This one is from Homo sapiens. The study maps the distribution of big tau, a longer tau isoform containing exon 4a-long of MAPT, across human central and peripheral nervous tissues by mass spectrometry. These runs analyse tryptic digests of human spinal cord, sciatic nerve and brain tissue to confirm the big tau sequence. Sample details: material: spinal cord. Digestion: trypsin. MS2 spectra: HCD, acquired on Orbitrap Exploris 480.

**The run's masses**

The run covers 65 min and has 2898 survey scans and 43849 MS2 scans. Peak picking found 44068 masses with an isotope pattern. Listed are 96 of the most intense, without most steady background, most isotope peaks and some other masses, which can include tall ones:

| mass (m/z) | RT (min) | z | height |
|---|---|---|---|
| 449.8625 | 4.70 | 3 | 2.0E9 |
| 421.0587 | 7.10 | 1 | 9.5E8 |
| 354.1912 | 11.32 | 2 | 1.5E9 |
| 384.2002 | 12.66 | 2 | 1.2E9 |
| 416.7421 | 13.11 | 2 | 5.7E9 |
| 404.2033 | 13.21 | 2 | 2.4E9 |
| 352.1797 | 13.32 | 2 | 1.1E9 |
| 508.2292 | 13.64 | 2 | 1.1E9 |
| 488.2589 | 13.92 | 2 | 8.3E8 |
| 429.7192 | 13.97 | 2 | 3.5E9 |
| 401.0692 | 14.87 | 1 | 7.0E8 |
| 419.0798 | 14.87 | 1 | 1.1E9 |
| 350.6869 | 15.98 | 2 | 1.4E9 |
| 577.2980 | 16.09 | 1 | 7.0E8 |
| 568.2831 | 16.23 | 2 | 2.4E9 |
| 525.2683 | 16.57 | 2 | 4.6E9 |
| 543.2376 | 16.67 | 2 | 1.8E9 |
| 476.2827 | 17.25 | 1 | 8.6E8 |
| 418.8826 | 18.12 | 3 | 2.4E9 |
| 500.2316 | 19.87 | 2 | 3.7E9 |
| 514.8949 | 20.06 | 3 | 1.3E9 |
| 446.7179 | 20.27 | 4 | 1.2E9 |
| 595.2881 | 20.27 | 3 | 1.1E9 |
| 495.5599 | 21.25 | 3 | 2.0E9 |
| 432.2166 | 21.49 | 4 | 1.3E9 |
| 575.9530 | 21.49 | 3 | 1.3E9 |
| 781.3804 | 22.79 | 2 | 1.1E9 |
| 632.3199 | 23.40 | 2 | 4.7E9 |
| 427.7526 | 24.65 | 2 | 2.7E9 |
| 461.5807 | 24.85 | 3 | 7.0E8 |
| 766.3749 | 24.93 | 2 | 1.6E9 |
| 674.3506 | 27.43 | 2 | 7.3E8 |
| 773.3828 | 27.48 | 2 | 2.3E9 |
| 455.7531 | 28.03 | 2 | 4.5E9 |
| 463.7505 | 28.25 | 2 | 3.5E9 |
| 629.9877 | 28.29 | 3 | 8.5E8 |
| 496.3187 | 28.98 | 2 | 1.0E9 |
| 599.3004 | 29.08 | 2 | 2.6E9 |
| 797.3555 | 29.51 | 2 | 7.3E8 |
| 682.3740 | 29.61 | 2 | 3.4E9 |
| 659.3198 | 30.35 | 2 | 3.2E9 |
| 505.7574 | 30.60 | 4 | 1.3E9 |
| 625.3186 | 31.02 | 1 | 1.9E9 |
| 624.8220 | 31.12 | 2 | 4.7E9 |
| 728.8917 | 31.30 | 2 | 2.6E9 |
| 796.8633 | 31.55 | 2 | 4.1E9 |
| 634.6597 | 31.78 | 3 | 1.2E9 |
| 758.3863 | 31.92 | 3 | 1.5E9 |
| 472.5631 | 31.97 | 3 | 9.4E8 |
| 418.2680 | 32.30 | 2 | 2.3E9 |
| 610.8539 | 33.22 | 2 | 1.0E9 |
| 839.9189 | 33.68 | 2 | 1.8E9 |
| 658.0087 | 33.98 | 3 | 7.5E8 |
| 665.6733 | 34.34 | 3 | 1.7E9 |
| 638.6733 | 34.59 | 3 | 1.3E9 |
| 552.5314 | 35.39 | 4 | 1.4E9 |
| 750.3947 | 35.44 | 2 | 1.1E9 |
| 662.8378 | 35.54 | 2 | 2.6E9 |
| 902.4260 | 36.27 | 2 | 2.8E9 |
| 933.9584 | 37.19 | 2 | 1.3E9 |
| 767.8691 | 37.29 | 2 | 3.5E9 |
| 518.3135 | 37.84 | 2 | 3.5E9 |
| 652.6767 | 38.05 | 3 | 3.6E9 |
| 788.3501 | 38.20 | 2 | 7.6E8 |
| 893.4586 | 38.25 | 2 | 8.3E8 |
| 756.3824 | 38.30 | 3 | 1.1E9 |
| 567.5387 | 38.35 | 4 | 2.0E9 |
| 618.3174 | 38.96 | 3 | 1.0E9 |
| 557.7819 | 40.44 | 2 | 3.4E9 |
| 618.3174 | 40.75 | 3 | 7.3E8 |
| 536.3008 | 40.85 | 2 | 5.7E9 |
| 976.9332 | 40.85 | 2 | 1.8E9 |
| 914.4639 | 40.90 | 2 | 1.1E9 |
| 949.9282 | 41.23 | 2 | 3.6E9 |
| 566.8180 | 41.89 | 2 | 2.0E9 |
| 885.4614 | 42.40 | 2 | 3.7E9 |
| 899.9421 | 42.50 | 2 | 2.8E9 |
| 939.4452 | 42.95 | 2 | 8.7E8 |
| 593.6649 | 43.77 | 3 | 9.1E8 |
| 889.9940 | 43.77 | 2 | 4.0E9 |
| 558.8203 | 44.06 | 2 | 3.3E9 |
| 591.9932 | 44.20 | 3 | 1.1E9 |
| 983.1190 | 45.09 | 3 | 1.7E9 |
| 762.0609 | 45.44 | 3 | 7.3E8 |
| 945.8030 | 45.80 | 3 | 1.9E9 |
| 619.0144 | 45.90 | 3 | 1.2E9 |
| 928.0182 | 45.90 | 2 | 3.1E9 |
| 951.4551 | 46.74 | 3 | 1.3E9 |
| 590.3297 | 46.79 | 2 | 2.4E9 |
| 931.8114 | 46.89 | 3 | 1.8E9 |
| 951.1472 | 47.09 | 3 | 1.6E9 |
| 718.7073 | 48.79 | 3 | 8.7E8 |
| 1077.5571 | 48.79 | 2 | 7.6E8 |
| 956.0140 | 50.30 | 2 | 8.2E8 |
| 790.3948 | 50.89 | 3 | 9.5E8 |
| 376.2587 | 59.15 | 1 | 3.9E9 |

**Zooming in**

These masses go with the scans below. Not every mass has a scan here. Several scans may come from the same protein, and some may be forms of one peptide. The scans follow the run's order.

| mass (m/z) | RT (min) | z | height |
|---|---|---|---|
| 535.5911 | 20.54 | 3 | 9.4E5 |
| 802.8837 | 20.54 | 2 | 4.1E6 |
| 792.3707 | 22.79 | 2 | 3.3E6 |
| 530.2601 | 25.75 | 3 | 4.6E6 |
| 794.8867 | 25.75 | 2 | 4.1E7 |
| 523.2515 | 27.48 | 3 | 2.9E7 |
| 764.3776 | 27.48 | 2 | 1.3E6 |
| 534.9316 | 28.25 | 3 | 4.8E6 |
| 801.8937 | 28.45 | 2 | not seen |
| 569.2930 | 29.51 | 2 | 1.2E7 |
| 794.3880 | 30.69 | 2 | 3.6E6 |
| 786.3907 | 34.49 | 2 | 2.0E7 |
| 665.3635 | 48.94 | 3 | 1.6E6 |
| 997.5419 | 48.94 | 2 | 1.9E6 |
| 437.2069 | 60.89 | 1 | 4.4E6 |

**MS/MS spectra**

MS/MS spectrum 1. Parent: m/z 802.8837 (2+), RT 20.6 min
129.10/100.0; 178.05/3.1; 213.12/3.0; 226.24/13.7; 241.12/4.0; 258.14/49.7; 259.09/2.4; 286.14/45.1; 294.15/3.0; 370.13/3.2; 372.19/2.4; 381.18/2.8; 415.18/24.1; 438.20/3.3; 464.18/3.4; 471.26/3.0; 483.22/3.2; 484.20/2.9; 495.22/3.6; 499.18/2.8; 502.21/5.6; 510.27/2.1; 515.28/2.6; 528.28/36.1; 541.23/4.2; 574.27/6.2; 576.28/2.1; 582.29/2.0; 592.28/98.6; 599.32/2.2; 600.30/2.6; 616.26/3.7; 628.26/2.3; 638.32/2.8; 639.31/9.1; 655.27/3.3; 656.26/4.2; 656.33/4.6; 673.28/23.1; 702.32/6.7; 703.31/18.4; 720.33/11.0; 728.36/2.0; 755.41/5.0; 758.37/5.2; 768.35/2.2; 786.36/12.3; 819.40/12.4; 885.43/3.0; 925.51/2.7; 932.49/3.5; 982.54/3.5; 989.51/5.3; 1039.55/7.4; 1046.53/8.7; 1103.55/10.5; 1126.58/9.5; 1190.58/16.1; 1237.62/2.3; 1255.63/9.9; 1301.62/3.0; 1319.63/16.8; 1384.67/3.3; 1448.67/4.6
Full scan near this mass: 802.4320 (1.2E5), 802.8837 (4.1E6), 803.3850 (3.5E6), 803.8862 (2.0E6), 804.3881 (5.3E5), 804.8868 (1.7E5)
Peaks accounted for: 129.10: a1, 258.14: a2, 259.09: EE internal, 286.14: b2, 294.15: y2, 381.18: y3, 415.18: b3, 438.20: y4, 484.20: b4-H2O, 495.22: y5, 502.21: b4, 528.28: y6-CH4SO, 541.23: b5-H2O, 574.27: y6-H2O, 592.28: y6, 616.26: b6, 655.27: b7-H2O, 673.28: b7, 702.32: y7-H2O, 703.31: y7-NH3, 720.33: y7, 755.41: y8-CH4SO, 758.37: a8, 768.35: b8-H2O, 786.36: b8, 819.40: y8, 885.43: b9, 925.51: y10-CH4SO, 932.49: y9, 982.54: y11-CH4SO, 989.51: y10, 1039.55: y12-CH4SO, 1046.53: y11, 1103.55: y12, 1126.58: y13-CH4SO, 1190.58: y13, 1255.63: y14-CH4SO, 1301.62: y14-H2O, 1319.63: y14, 1384.67: y15-CH4SO, 1448.67: y15
Matches:
  (carb)-LEESGGGLVQPGGSM(ox)K	85%

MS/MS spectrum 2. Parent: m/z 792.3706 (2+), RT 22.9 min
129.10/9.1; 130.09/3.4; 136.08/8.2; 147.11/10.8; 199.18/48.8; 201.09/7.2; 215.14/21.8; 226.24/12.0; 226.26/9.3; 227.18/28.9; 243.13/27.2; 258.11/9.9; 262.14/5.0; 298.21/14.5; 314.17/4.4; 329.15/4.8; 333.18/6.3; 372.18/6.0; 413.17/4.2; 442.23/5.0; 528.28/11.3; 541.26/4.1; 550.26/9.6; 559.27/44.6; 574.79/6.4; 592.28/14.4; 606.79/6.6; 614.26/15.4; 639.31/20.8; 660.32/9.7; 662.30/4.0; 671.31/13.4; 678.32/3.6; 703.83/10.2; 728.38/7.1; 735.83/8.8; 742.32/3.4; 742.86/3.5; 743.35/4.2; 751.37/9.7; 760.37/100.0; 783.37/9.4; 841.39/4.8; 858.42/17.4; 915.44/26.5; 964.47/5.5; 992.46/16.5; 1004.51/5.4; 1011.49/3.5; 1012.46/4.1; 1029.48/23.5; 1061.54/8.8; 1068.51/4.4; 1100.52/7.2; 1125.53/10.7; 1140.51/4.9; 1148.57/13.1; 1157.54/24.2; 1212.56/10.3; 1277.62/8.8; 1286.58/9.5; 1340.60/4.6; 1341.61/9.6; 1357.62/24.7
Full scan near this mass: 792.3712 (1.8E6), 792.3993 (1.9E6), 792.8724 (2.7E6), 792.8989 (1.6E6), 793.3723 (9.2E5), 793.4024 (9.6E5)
Peaks accounted for: none made
Matches: no reliable match

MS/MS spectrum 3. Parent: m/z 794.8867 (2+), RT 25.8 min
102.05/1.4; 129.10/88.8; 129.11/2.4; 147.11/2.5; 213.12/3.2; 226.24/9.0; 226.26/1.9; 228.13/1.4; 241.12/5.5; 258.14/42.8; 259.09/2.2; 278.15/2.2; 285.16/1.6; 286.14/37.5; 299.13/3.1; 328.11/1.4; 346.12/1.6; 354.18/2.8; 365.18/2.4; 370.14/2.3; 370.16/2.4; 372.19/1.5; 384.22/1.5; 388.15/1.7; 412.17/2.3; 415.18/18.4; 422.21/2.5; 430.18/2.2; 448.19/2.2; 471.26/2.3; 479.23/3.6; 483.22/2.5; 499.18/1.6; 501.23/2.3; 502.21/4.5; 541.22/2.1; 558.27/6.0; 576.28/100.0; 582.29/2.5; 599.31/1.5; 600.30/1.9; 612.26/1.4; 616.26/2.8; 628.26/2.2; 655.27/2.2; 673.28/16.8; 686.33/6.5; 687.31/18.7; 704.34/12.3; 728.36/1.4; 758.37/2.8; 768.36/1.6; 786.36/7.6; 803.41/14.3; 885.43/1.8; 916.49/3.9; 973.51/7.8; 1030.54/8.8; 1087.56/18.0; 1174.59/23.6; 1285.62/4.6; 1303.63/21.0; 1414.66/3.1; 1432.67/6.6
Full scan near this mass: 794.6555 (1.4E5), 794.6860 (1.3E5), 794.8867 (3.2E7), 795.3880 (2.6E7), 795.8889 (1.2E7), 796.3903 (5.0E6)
Relative to scan 1, the neutral mass is about 15.99 Da lighter. Recurring here: that scan's b2, b3, b4, b6, b7, b8 and b9. Moved by the same mass: that scan's y2 to 278.15, y3 to 365.18, y4 to 422.21, y5 to 479.23, y6 to 576.28.
Peaks accounted for: 102.05: immonium E, 129.10: a1, 147.11: y1, 228.13: VQ internal, 258.14: a2, 259.09: EE internal, 278.15: y2, 285.16: GGGL internal, 286.14: b2, 299.13: PGGS internal, 328.11: EES-H2O internal, 346.12: EES internal, 365.18: y3, 415.18: b3, 422.21: y4, 430.18: PGGSM internal, 479.23: y5, 502.21: b4, 541.22: b5-H2O, 558.27: y6-H2O, 576.28: y6, 616.26: b6, 655.27: b7-H2O, 673.28: b7, 686.33: y7-H2O, 687.31: y7-NH3, 704.34: y7, 758.37: a8, 768.36: b8-H2O, 786.36: b8, 803.41: y8, 885.43: b9, 916.49: y9, 973.51: y10, 1030.54: y11, 1087.56: y12, 1174.59: y13, 1285.62: y14-H2O, 1303.63: y14, 1414.66: y15-H2O, 1432.67: y15
Matches:
  (carb)-LEESGGGLVQPGGSMK	85%

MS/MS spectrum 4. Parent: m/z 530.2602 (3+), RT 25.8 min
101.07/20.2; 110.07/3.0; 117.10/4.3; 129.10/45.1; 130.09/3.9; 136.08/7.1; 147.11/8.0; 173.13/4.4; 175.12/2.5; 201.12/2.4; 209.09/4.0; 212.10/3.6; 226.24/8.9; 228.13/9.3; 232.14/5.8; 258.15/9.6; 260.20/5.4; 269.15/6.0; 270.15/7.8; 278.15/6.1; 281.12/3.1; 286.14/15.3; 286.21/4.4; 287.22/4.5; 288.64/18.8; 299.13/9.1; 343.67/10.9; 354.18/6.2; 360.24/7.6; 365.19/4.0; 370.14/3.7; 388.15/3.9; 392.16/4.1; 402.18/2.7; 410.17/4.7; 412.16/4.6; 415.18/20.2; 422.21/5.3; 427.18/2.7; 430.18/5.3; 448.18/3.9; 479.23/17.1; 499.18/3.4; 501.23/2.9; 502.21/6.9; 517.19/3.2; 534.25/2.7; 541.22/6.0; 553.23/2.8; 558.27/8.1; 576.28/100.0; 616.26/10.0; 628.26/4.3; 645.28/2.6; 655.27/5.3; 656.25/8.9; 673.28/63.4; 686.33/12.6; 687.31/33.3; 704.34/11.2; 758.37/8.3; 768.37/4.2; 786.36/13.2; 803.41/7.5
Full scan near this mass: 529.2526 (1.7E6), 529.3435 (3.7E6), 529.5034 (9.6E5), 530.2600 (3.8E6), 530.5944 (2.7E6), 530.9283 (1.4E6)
Same neutral mass as scan 3, at another charge and at about the same time. Recurring here: that scan's y1, y2, y3, y4, y5, y6, y7 and y8.
Peaks accounted for: 101.07: immonium Q, 129.10: a1, 130.09: y1-NH3, 147.11: y1, 212.10: PGG internal, 228.13: VQ internal, 258.15: a2, 278.15: y2, 286.14: b2, 288.64: y6++, 299.13: PGGS internal, 343.67: y7-H2O++, 365.19: y3, 415.18: b3, 422.21: y4, 430.18: PGGSM internal, 479.23: y5, 502.21: b4, 541.22: b5-H2O, 558.27: y6-H2O, 576.28: y6, 616.26: b6, 645.28: a7, 655.27: b7-H2O, 673.28: b7, 686.33: y7-H2O, 687.31: y7-NH3, 704.34: y7, 758.37: a8, 786.36: b8, 803.41: y8
Matches:
  (carb)-LEESGGGLVQPGGSMK	90%

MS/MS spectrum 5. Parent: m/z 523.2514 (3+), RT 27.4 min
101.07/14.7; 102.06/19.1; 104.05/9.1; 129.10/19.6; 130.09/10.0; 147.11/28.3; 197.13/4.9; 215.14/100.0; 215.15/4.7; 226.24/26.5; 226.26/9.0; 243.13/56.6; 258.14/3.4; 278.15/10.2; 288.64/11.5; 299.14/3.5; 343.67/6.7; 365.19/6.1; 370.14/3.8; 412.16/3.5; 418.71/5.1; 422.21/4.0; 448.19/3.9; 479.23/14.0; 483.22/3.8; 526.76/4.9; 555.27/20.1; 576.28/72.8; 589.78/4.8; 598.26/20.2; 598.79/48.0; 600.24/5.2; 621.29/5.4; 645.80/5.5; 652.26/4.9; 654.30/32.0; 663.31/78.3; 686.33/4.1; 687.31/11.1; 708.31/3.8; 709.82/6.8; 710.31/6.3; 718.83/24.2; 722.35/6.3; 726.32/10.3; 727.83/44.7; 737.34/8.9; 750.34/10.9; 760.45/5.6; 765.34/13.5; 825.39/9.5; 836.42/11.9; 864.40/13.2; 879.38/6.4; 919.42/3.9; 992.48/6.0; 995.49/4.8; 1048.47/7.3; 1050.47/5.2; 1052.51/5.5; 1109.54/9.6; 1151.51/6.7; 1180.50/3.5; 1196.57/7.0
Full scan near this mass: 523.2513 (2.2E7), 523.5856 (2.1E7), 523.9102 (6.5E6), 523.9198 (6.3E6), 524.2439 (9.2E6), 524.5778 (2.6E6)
Peaks accounted for: none made
Matches: no reliable match

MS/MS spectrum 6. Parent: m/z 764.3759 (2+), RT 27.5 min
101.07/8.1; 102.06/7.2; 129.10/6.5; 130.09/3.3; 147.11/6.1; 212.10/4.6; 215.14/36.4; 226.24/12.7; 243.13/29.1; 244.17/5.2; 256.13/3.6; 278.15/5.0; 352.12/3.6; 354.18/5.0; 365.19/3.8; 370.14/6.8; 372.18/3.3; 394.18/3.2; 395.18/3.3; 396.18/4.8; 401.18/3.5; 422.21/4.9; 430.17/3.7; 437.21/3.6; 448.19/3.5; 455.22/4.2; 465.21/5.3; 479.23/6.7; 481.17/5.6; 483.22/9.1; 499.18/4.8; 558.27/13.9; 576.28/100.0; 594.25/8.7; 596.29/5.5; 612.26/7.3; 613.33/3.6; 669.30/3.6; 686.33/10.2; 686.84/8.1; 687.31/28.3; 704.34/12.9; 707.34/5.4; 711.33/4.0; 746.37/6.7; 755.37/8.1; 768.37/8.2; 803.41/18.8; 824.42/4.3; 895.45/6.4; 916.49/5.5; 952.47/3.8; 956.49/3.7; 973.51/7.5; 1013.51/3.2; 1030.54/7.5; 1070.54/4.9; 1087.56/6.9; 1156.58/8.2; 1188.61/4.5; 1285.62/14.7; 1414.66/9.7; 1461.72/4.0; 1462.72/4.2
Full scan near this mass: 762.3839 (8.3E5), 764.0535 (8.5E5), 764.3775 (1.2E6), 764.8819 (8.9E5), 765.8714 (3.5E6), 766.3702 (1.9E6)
Against scan 4, this peptide measures about 61.02 Da lighter. Shared peaks include that scan's y1, y2, y3, y4, y5, y6, y7 and y8. Moved by the same mass: scan 4's b7 to 612.26.
Peaks accounted for: 101.07: immonium Q, 102.06: immonium E, 129.10: y1-H2O, 130.09: y1-NH3, 147.11: y1, 212.10: PGG internal, 215.14: a2, 243.13: b2, 278.15: y2, 365.19: y3, 372.18: b3, 422.21: y4, 430.17: PGGSM internal, 479.23: y5, 558.27: y6-H2O, 576.28: y6, 594.25: b7-H2O, 612.26: b7, 686.33: y7-H2O, 687.31: y7-NH3, 704.34: y7, 707.34: b8-H2O, 755.37: prec-H2O++, 803.41: y8, 824.42: b9, 916.49: y9, 952.47: b10, 956.49: y10-NH3, 973.51: y10, 1013.51: y11-NH3, 1030.54: y11, 1070.54: y12-NH3, 1087.56: y12, 1156.58: y13, 1285.62: y14, 1414.66: y15
Matches:
  LEES(-h2o)GGGLVQPGGSMK	90%

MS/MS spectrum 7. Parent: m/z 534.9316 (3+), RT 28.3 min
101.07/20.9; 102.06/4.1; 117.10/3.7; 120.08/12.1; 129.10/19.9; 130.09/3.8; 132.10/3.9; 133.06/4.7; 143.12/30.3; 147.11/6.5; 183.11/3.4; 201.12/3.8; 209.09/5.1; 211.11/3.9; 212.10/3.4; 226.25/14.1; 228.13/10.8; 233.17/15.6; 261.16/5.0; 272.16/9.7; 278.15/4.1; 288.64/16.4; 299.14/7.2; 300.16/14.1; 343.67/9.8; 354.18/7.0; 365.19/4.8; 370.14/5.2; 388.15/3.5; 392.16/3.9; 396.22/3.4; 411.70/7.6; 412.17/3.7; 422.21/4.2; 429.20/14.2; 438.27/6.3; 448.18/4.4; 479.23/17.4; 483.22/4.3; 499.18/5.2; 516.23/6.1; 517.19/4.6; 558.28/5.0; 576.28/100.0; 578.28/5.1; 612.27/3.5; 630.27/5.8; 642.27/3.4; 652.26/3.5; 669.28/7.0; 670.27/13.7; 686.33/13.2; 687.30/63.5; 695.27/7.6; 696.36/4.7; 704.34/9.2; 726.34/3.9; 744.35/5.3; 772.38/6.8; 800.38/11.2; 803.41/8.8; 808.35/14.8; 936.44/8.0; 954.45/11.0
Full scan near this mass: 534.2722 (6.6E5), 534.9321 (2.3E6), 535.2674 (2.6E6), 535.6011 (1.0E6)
Compared with scan 3, the neutral mass is about 14.01 Da heavier. Recurring here: that scan's y1, y2, y3, y4, y5, y6, y7 and y8. Moved by the same mass: scan 3's b2 to 300.16, b3 to 429.20, b4 to 516.23, b6 to 630.27, b7 to 687.30.
Peaks accounted for: 101.07: immonium Q, 102.06: immonium E, 129.10: y1-H2O, 130.09: y1-NH3, 143.12: a1, 147.11: y1, 212.10: PGG internal, 228.13: VQ internal, 272.16: a2, 278.15: y2, 288.64: y6++, 299.14: PGGS internal, 300.16: b2, 343.67: y7-H2O++, 365.19: y3, 422.21: y4, 429.20: b3, 438.27: LVQP internal, 479.23: y5, 516.23: b4, 558.28: y6-H2O, 576.28: y6, 612.27: b6-H2O, 630.27: b6, 669.28: b7-H2O, 686.33: y7-H2O, 687.30: b7, 704.34: y7, 772.38: a8, 800.38: b8, 803.41: y8
Matches:
  (cam)-LEESGGGLVQPGGSMK	70%

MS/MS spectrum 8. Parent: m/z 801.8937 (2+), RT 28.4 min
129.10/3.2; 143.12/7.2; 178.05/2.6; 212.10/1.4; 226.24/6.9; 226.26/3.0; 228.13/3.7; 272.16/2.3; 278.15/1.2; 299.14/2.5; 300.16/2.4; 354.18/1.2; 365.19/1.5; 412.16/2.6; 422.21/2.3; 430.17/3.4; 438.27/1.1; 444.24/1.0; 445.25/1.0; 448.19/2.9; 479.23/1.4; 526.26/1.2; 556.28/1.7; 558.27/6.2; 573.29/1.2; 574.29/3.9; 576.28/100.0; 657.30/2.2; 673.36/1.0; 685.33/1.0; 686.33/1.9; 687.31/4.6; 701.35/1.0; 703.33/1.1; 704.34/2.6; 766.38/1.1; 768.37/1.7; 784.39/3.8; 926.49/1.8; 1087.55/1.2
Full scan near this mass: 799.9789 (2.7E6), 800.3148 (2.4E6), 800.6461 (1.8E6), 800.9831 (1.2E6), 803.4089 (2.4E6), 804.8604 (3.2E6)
Compared with scan 3, this peptide measures about 14.01 Da heavier. Shared peaks include scan 3's y2, y3, y4, y5, y6, y7 and y12. Moved by the same mass: scan 3's b2 to 300.16.
Peaks accounted for: 129.10: y1-H2O, 143.12: a1, 212.10: PGG internal, 228.13: VQ internal, 272.16: a2, 278.15: y2, 299.14: PGGS internal, 300.16: b2, 365.19: y3, 422.21: y4, 430.17: PGGSM internal, 438.27: LVQP internal, 479.23: y5, 558.27: y6-H2O, 576.28: y6, 686.33: y7-H2O, 687.31: y7-NH3, 704.34: y7, 1087.55: y12
Matches:
  (cam)-LEESGGGLVQPGGSMK	70%
  LE(cam)ESGGGLVQPGGSMK	5%
The site of the modification is ambiguous.

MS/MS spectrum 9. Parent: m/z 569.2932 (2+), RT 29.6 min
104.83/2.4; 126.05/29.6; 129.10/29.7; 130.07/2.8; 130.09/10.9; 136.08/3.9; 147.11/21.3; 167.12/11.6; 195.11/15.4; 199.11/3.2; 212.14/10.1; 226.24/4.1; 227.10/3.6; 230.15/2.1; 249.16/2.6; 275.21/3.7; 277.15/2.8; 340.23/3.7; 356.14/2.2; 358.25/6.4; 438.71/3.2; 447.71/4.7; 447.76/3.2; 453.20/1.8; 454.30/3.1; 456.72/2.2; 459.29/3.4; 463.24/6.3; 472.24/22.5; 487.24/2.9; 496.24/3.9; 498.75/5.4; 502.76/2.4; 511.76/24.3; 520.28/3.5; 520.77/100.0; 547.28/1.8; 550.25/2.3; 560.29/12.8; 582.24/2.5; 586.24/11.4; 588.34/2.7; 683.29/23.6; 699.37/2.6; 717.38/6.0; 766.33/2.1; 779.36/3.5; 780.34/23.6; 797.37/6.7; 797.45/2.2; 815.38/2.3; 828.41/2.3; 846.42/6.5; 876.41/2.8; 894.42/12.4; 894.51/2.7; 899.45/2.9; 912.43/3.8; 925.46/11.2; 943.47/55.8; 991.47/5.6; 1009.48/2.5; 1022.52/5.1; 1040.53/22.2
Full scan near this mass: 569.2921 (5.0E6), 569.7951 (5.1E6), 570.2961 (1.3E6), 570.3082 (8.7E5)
Peaks accounted for: 129.10: y1-H2O, 130.09: y1-NH3, 147.11: y1, 167.12: a2, 195.11: b2, 199.11: PE-CO internal, 227.10: PE internal, 356.14: PEE internal, 453.20: PPEE internal, 463.24: y8-H2O++, 472.24: y8++, 487.24: b9-H2O++, 496.24: b9++, 511.76: y9-H2O++, 520.77: y9++, 550.25: b5, 560.29: prec-H2O++, 588.34: y5, 699.37: y6-H2O, 717.38: y6, 828.41: y7-H2O, 846.42: y7, 925.46: y8-H2O, 943.47: y8, 991.47: b9, 1022.52: y9-H2O, 1040.53: y9
Matches:
  PPPEEPSKEK	99%
From: Myosin-binding protein C, slow-type (MYBPC1, Q00872)

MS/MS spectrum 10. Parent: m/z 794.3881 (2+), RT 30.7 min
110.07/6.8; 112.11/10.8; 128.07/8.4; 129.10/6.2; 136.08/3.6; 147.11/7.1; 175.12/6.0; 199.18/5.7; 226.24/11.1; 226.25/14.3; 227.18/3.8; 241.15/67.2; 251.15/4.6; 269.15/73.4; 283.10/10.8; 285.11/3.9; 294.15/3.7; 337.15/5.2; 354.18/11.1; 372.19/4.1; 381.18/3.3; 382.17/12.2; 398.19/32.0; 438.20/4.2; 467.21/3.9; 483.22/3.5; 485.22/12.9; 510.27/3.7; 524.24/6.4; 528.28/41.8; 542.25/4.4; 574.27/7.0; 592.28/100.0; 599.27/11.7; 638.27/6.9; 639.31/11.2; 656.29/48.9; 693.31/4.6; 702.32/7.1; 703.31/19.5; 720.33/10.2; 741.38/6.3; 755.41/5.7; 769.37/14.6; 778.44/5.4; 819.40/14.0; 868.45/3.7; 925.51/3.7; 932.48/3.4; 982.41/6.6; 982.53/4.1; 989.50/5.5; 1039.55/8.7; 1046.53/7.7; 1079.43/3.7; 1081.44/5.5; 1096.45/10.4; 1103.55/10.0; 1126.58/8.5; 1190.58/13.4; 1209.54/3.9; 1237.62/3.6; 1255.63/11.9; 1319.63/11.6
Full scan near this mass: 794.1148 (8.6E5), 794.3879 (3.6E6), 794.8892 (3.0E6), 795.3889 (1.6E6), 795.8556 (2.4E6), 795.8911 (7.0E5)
Against scan 1, the neutral mass is about 16.99 Da lighter. Recurring here: that scan's y7, y8, y9, y10, y11, y12, y13 and y14. Shifted by that mass: scan 1's b2 to 269.15, b3 to 398.19, b4 to 485.22, b6 to 599.27, b7 to 656.29.
Peaks accounted for: 112.11: a1, 129.10: y1-H2O, 147.11: y1, 241.15: a2, 269.15: b2, 294.15: y2, 381.18: y3, 398.19: b3, 438.20: y4, 467.21: b4-H2O, 485.22: b4, 524.24: b5-H2O, 528.28: y6-CH4SO, 542.25: b5, 574.27: y6-H2O, 592.28: y6, 599.27: b6, 638.27: b7-H2O, 656.29: b7, 702.32: y7-H2O, 703.31: y7-NH3, 720.33: y7, 741.38: a8, 755.41: y8-CH4SO, 769.37: b8, 819.40: y8, 925.51: y10-CH4SO, 932.48: y9, 982.53: y11-CH4SO, 989.50: y10, 1039.55: y12-CH4SO, 1046.53: y11, 1103.55: y12, 1126.58: y13-CH4SO, 1190.58: y13, 1255.63: y14-CH4SO, 1319.63: y14
Matches:
  (+26)-LEESGGGLVQPGGSM(ox)K	90%

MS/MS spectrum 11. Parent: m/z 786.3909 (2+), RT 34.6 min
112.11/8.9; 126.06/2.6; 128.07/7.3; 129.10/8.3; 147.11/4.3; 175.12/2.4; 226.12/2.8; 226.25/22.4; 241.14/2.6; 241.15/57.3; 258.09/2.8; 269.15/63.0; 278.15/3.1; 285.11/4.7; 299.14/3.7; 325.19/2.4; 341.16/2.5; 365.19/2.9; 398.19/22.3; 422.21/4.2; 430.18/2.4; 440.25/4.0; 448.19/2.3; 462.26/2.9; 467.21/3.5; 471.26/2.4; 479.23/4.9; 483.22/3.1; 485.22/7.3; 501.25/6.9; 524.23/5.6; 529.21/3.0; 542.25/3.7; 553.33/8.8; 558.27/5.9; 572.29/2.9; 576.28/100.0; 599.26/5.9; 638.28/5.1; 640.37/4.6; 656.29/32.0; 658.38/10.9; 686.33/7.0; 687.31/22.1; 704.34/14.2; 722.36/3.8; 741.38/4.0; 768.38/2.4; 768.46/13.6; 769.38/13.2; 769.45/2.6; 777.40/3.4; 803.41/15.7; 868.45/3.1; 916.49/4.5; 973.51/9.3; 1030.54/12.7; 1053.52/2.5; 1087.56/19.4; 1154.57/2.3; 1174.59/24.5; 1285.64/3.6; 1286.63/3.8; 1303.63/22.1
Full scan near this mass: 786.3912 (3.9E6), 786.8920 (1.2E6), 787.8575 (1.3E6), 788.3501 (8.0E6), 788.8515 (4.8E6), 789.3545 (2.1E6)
Relative to scan 10, this peptide measures about 15.99 Da lighter. Recurring here: scan 10's b2, b3, b4, b5, b6, b7, b8 and y1. Moved by the same mass: that scan's y2 to 278.15, y3 to 365.19, y4 to 422.21, y6 to 576.28, y7 to 704.34.
Peaks accounted for: 112.11: a1, 129.10: y1-H2O, 147.11: y1, 226.12: QP internal, 241.15: a2, 269.15: b2, 278.15: y2, 299.14: PGGS internal, 325.19: VQP internal, 365.19: y3, 398.19: b3, 422.21: y4, 430.18: PGGSM internal, 467.21: b4-H2O, 479.23: y5, 485.22: b4, 524.23: b5-H2O, 542.25: b5, 558.27: y6-H2O, 576.28: y6, 599.26: b6, 638.28: b7-H2O, 656.29: b7, 686.33: y7-H2O, 687.31: y7-NH3, 704.34: y7, 741.38: a8, 769.38: b8, 803.41: y8, 868.45: b9, 916.49: y9, 973.51: y10, 1030.54: y11, 1087.56: y12, 1174.59: y13, 1303.63: y14
Matches:
  (+26)-LEESGGGLVQPGGSMK	85%

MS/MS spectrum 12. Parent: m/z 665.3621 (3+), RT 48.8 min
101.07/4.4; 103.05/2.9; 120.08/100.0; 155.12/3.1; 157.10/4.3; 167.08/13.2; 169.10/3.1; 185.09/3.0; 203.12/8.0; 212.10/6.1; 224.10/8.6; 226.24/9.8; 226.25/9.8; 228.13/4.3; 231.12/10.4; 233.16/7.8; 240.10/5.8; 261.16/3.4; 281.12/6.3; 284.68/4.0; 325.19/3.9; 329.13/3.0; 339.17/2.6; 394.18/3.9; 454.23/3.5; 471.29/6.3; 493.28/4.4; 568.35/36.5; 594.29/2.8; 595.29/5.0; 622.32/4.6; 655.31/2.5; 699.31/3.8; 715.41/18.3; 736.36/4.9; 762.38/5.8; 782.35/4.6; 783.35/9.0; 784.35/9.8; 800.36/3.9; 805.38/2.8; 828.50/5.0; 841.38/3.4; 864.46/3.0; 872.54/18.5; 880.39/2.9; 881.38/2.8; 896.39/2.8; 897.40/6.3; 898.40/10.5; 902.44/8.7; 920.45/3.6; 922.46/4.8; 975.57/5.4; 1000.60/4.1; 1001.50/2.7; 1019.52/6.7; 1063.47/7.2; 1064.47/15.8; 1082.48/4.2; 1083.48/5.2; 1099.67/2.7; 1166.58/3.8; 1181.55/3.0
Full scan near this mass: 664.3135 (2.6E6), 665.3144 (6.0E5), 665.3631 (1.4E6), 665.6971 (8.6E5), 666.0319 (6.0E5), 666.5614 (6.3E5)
Peaks accounted for: 120.08: immonium F, 157.10: PS-CO internal, 167.08: PS-H2O internal, 169.10: b2, 185.09: PS internal, 212.10: PN internal, 228.13: NL internal, 233.16: FI-CO internal, 261.16: FI internal, 284.68: y5++, 325.19: PNL internal, 454.23: PNLE internal, 471.29: y4, 493.28: b5, 568.35: y5, 622.32: b6, 715.41: y6, 736.36: b8, 828.50: y7, 902.44: b10-H2O, 920.45: b10, 975.57: y8, 1001.50: b11-H2O, 1019.52: b11, 1166.58: b12
Matches:
  PAPNLEGGPSVFIFPPNIK	99%

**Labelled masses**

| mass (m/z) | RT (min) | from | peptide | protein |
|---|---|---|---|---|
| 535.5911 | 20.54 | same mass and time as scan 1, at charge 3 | (carb)-LEESGGGLVQPGGSM(ox)K | - |
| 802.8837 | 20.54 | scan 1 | (carb)-LEESGGGLVQPGGSM(ox)K | - |
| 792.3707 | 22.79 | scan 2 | unknown | - |
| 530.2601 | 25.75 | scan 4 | (carb)-LEESGGGLVQPGGSMK | - |
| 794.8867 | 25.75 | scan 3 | (carb)-LEESGGGLVQPGGSMK | - |
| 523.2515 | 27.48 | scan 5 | unknown | - |
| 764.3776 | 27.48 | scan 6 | LEES(-h2o)GGGLVQPGGSMK | - |
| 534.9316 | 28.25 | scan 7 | (cam)-LEESGGGLVQPGGSMK (uncertain) | - |
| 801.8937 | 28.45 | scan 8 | (cam)-LEESGGGLVQPGGSMK (uncertain) | - |
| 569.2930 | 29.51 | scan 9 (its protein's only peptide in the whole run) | PPPEEPSKEK | MYBPC1 (rests on one peptide) |
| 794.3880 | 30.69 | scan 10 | (+26)-LEESGGGLVQPGGSM(ox)K | - |
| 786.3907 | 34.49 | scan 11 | (+26)-LEESGGGLVQPGGSMK | - |
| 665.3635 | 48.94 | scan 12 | PAPNLEGGPSVFIFPPNIK | - |
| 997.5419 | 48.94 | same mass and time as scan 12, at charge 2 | PAPNLEGGPSVFIFPPNIK | - |
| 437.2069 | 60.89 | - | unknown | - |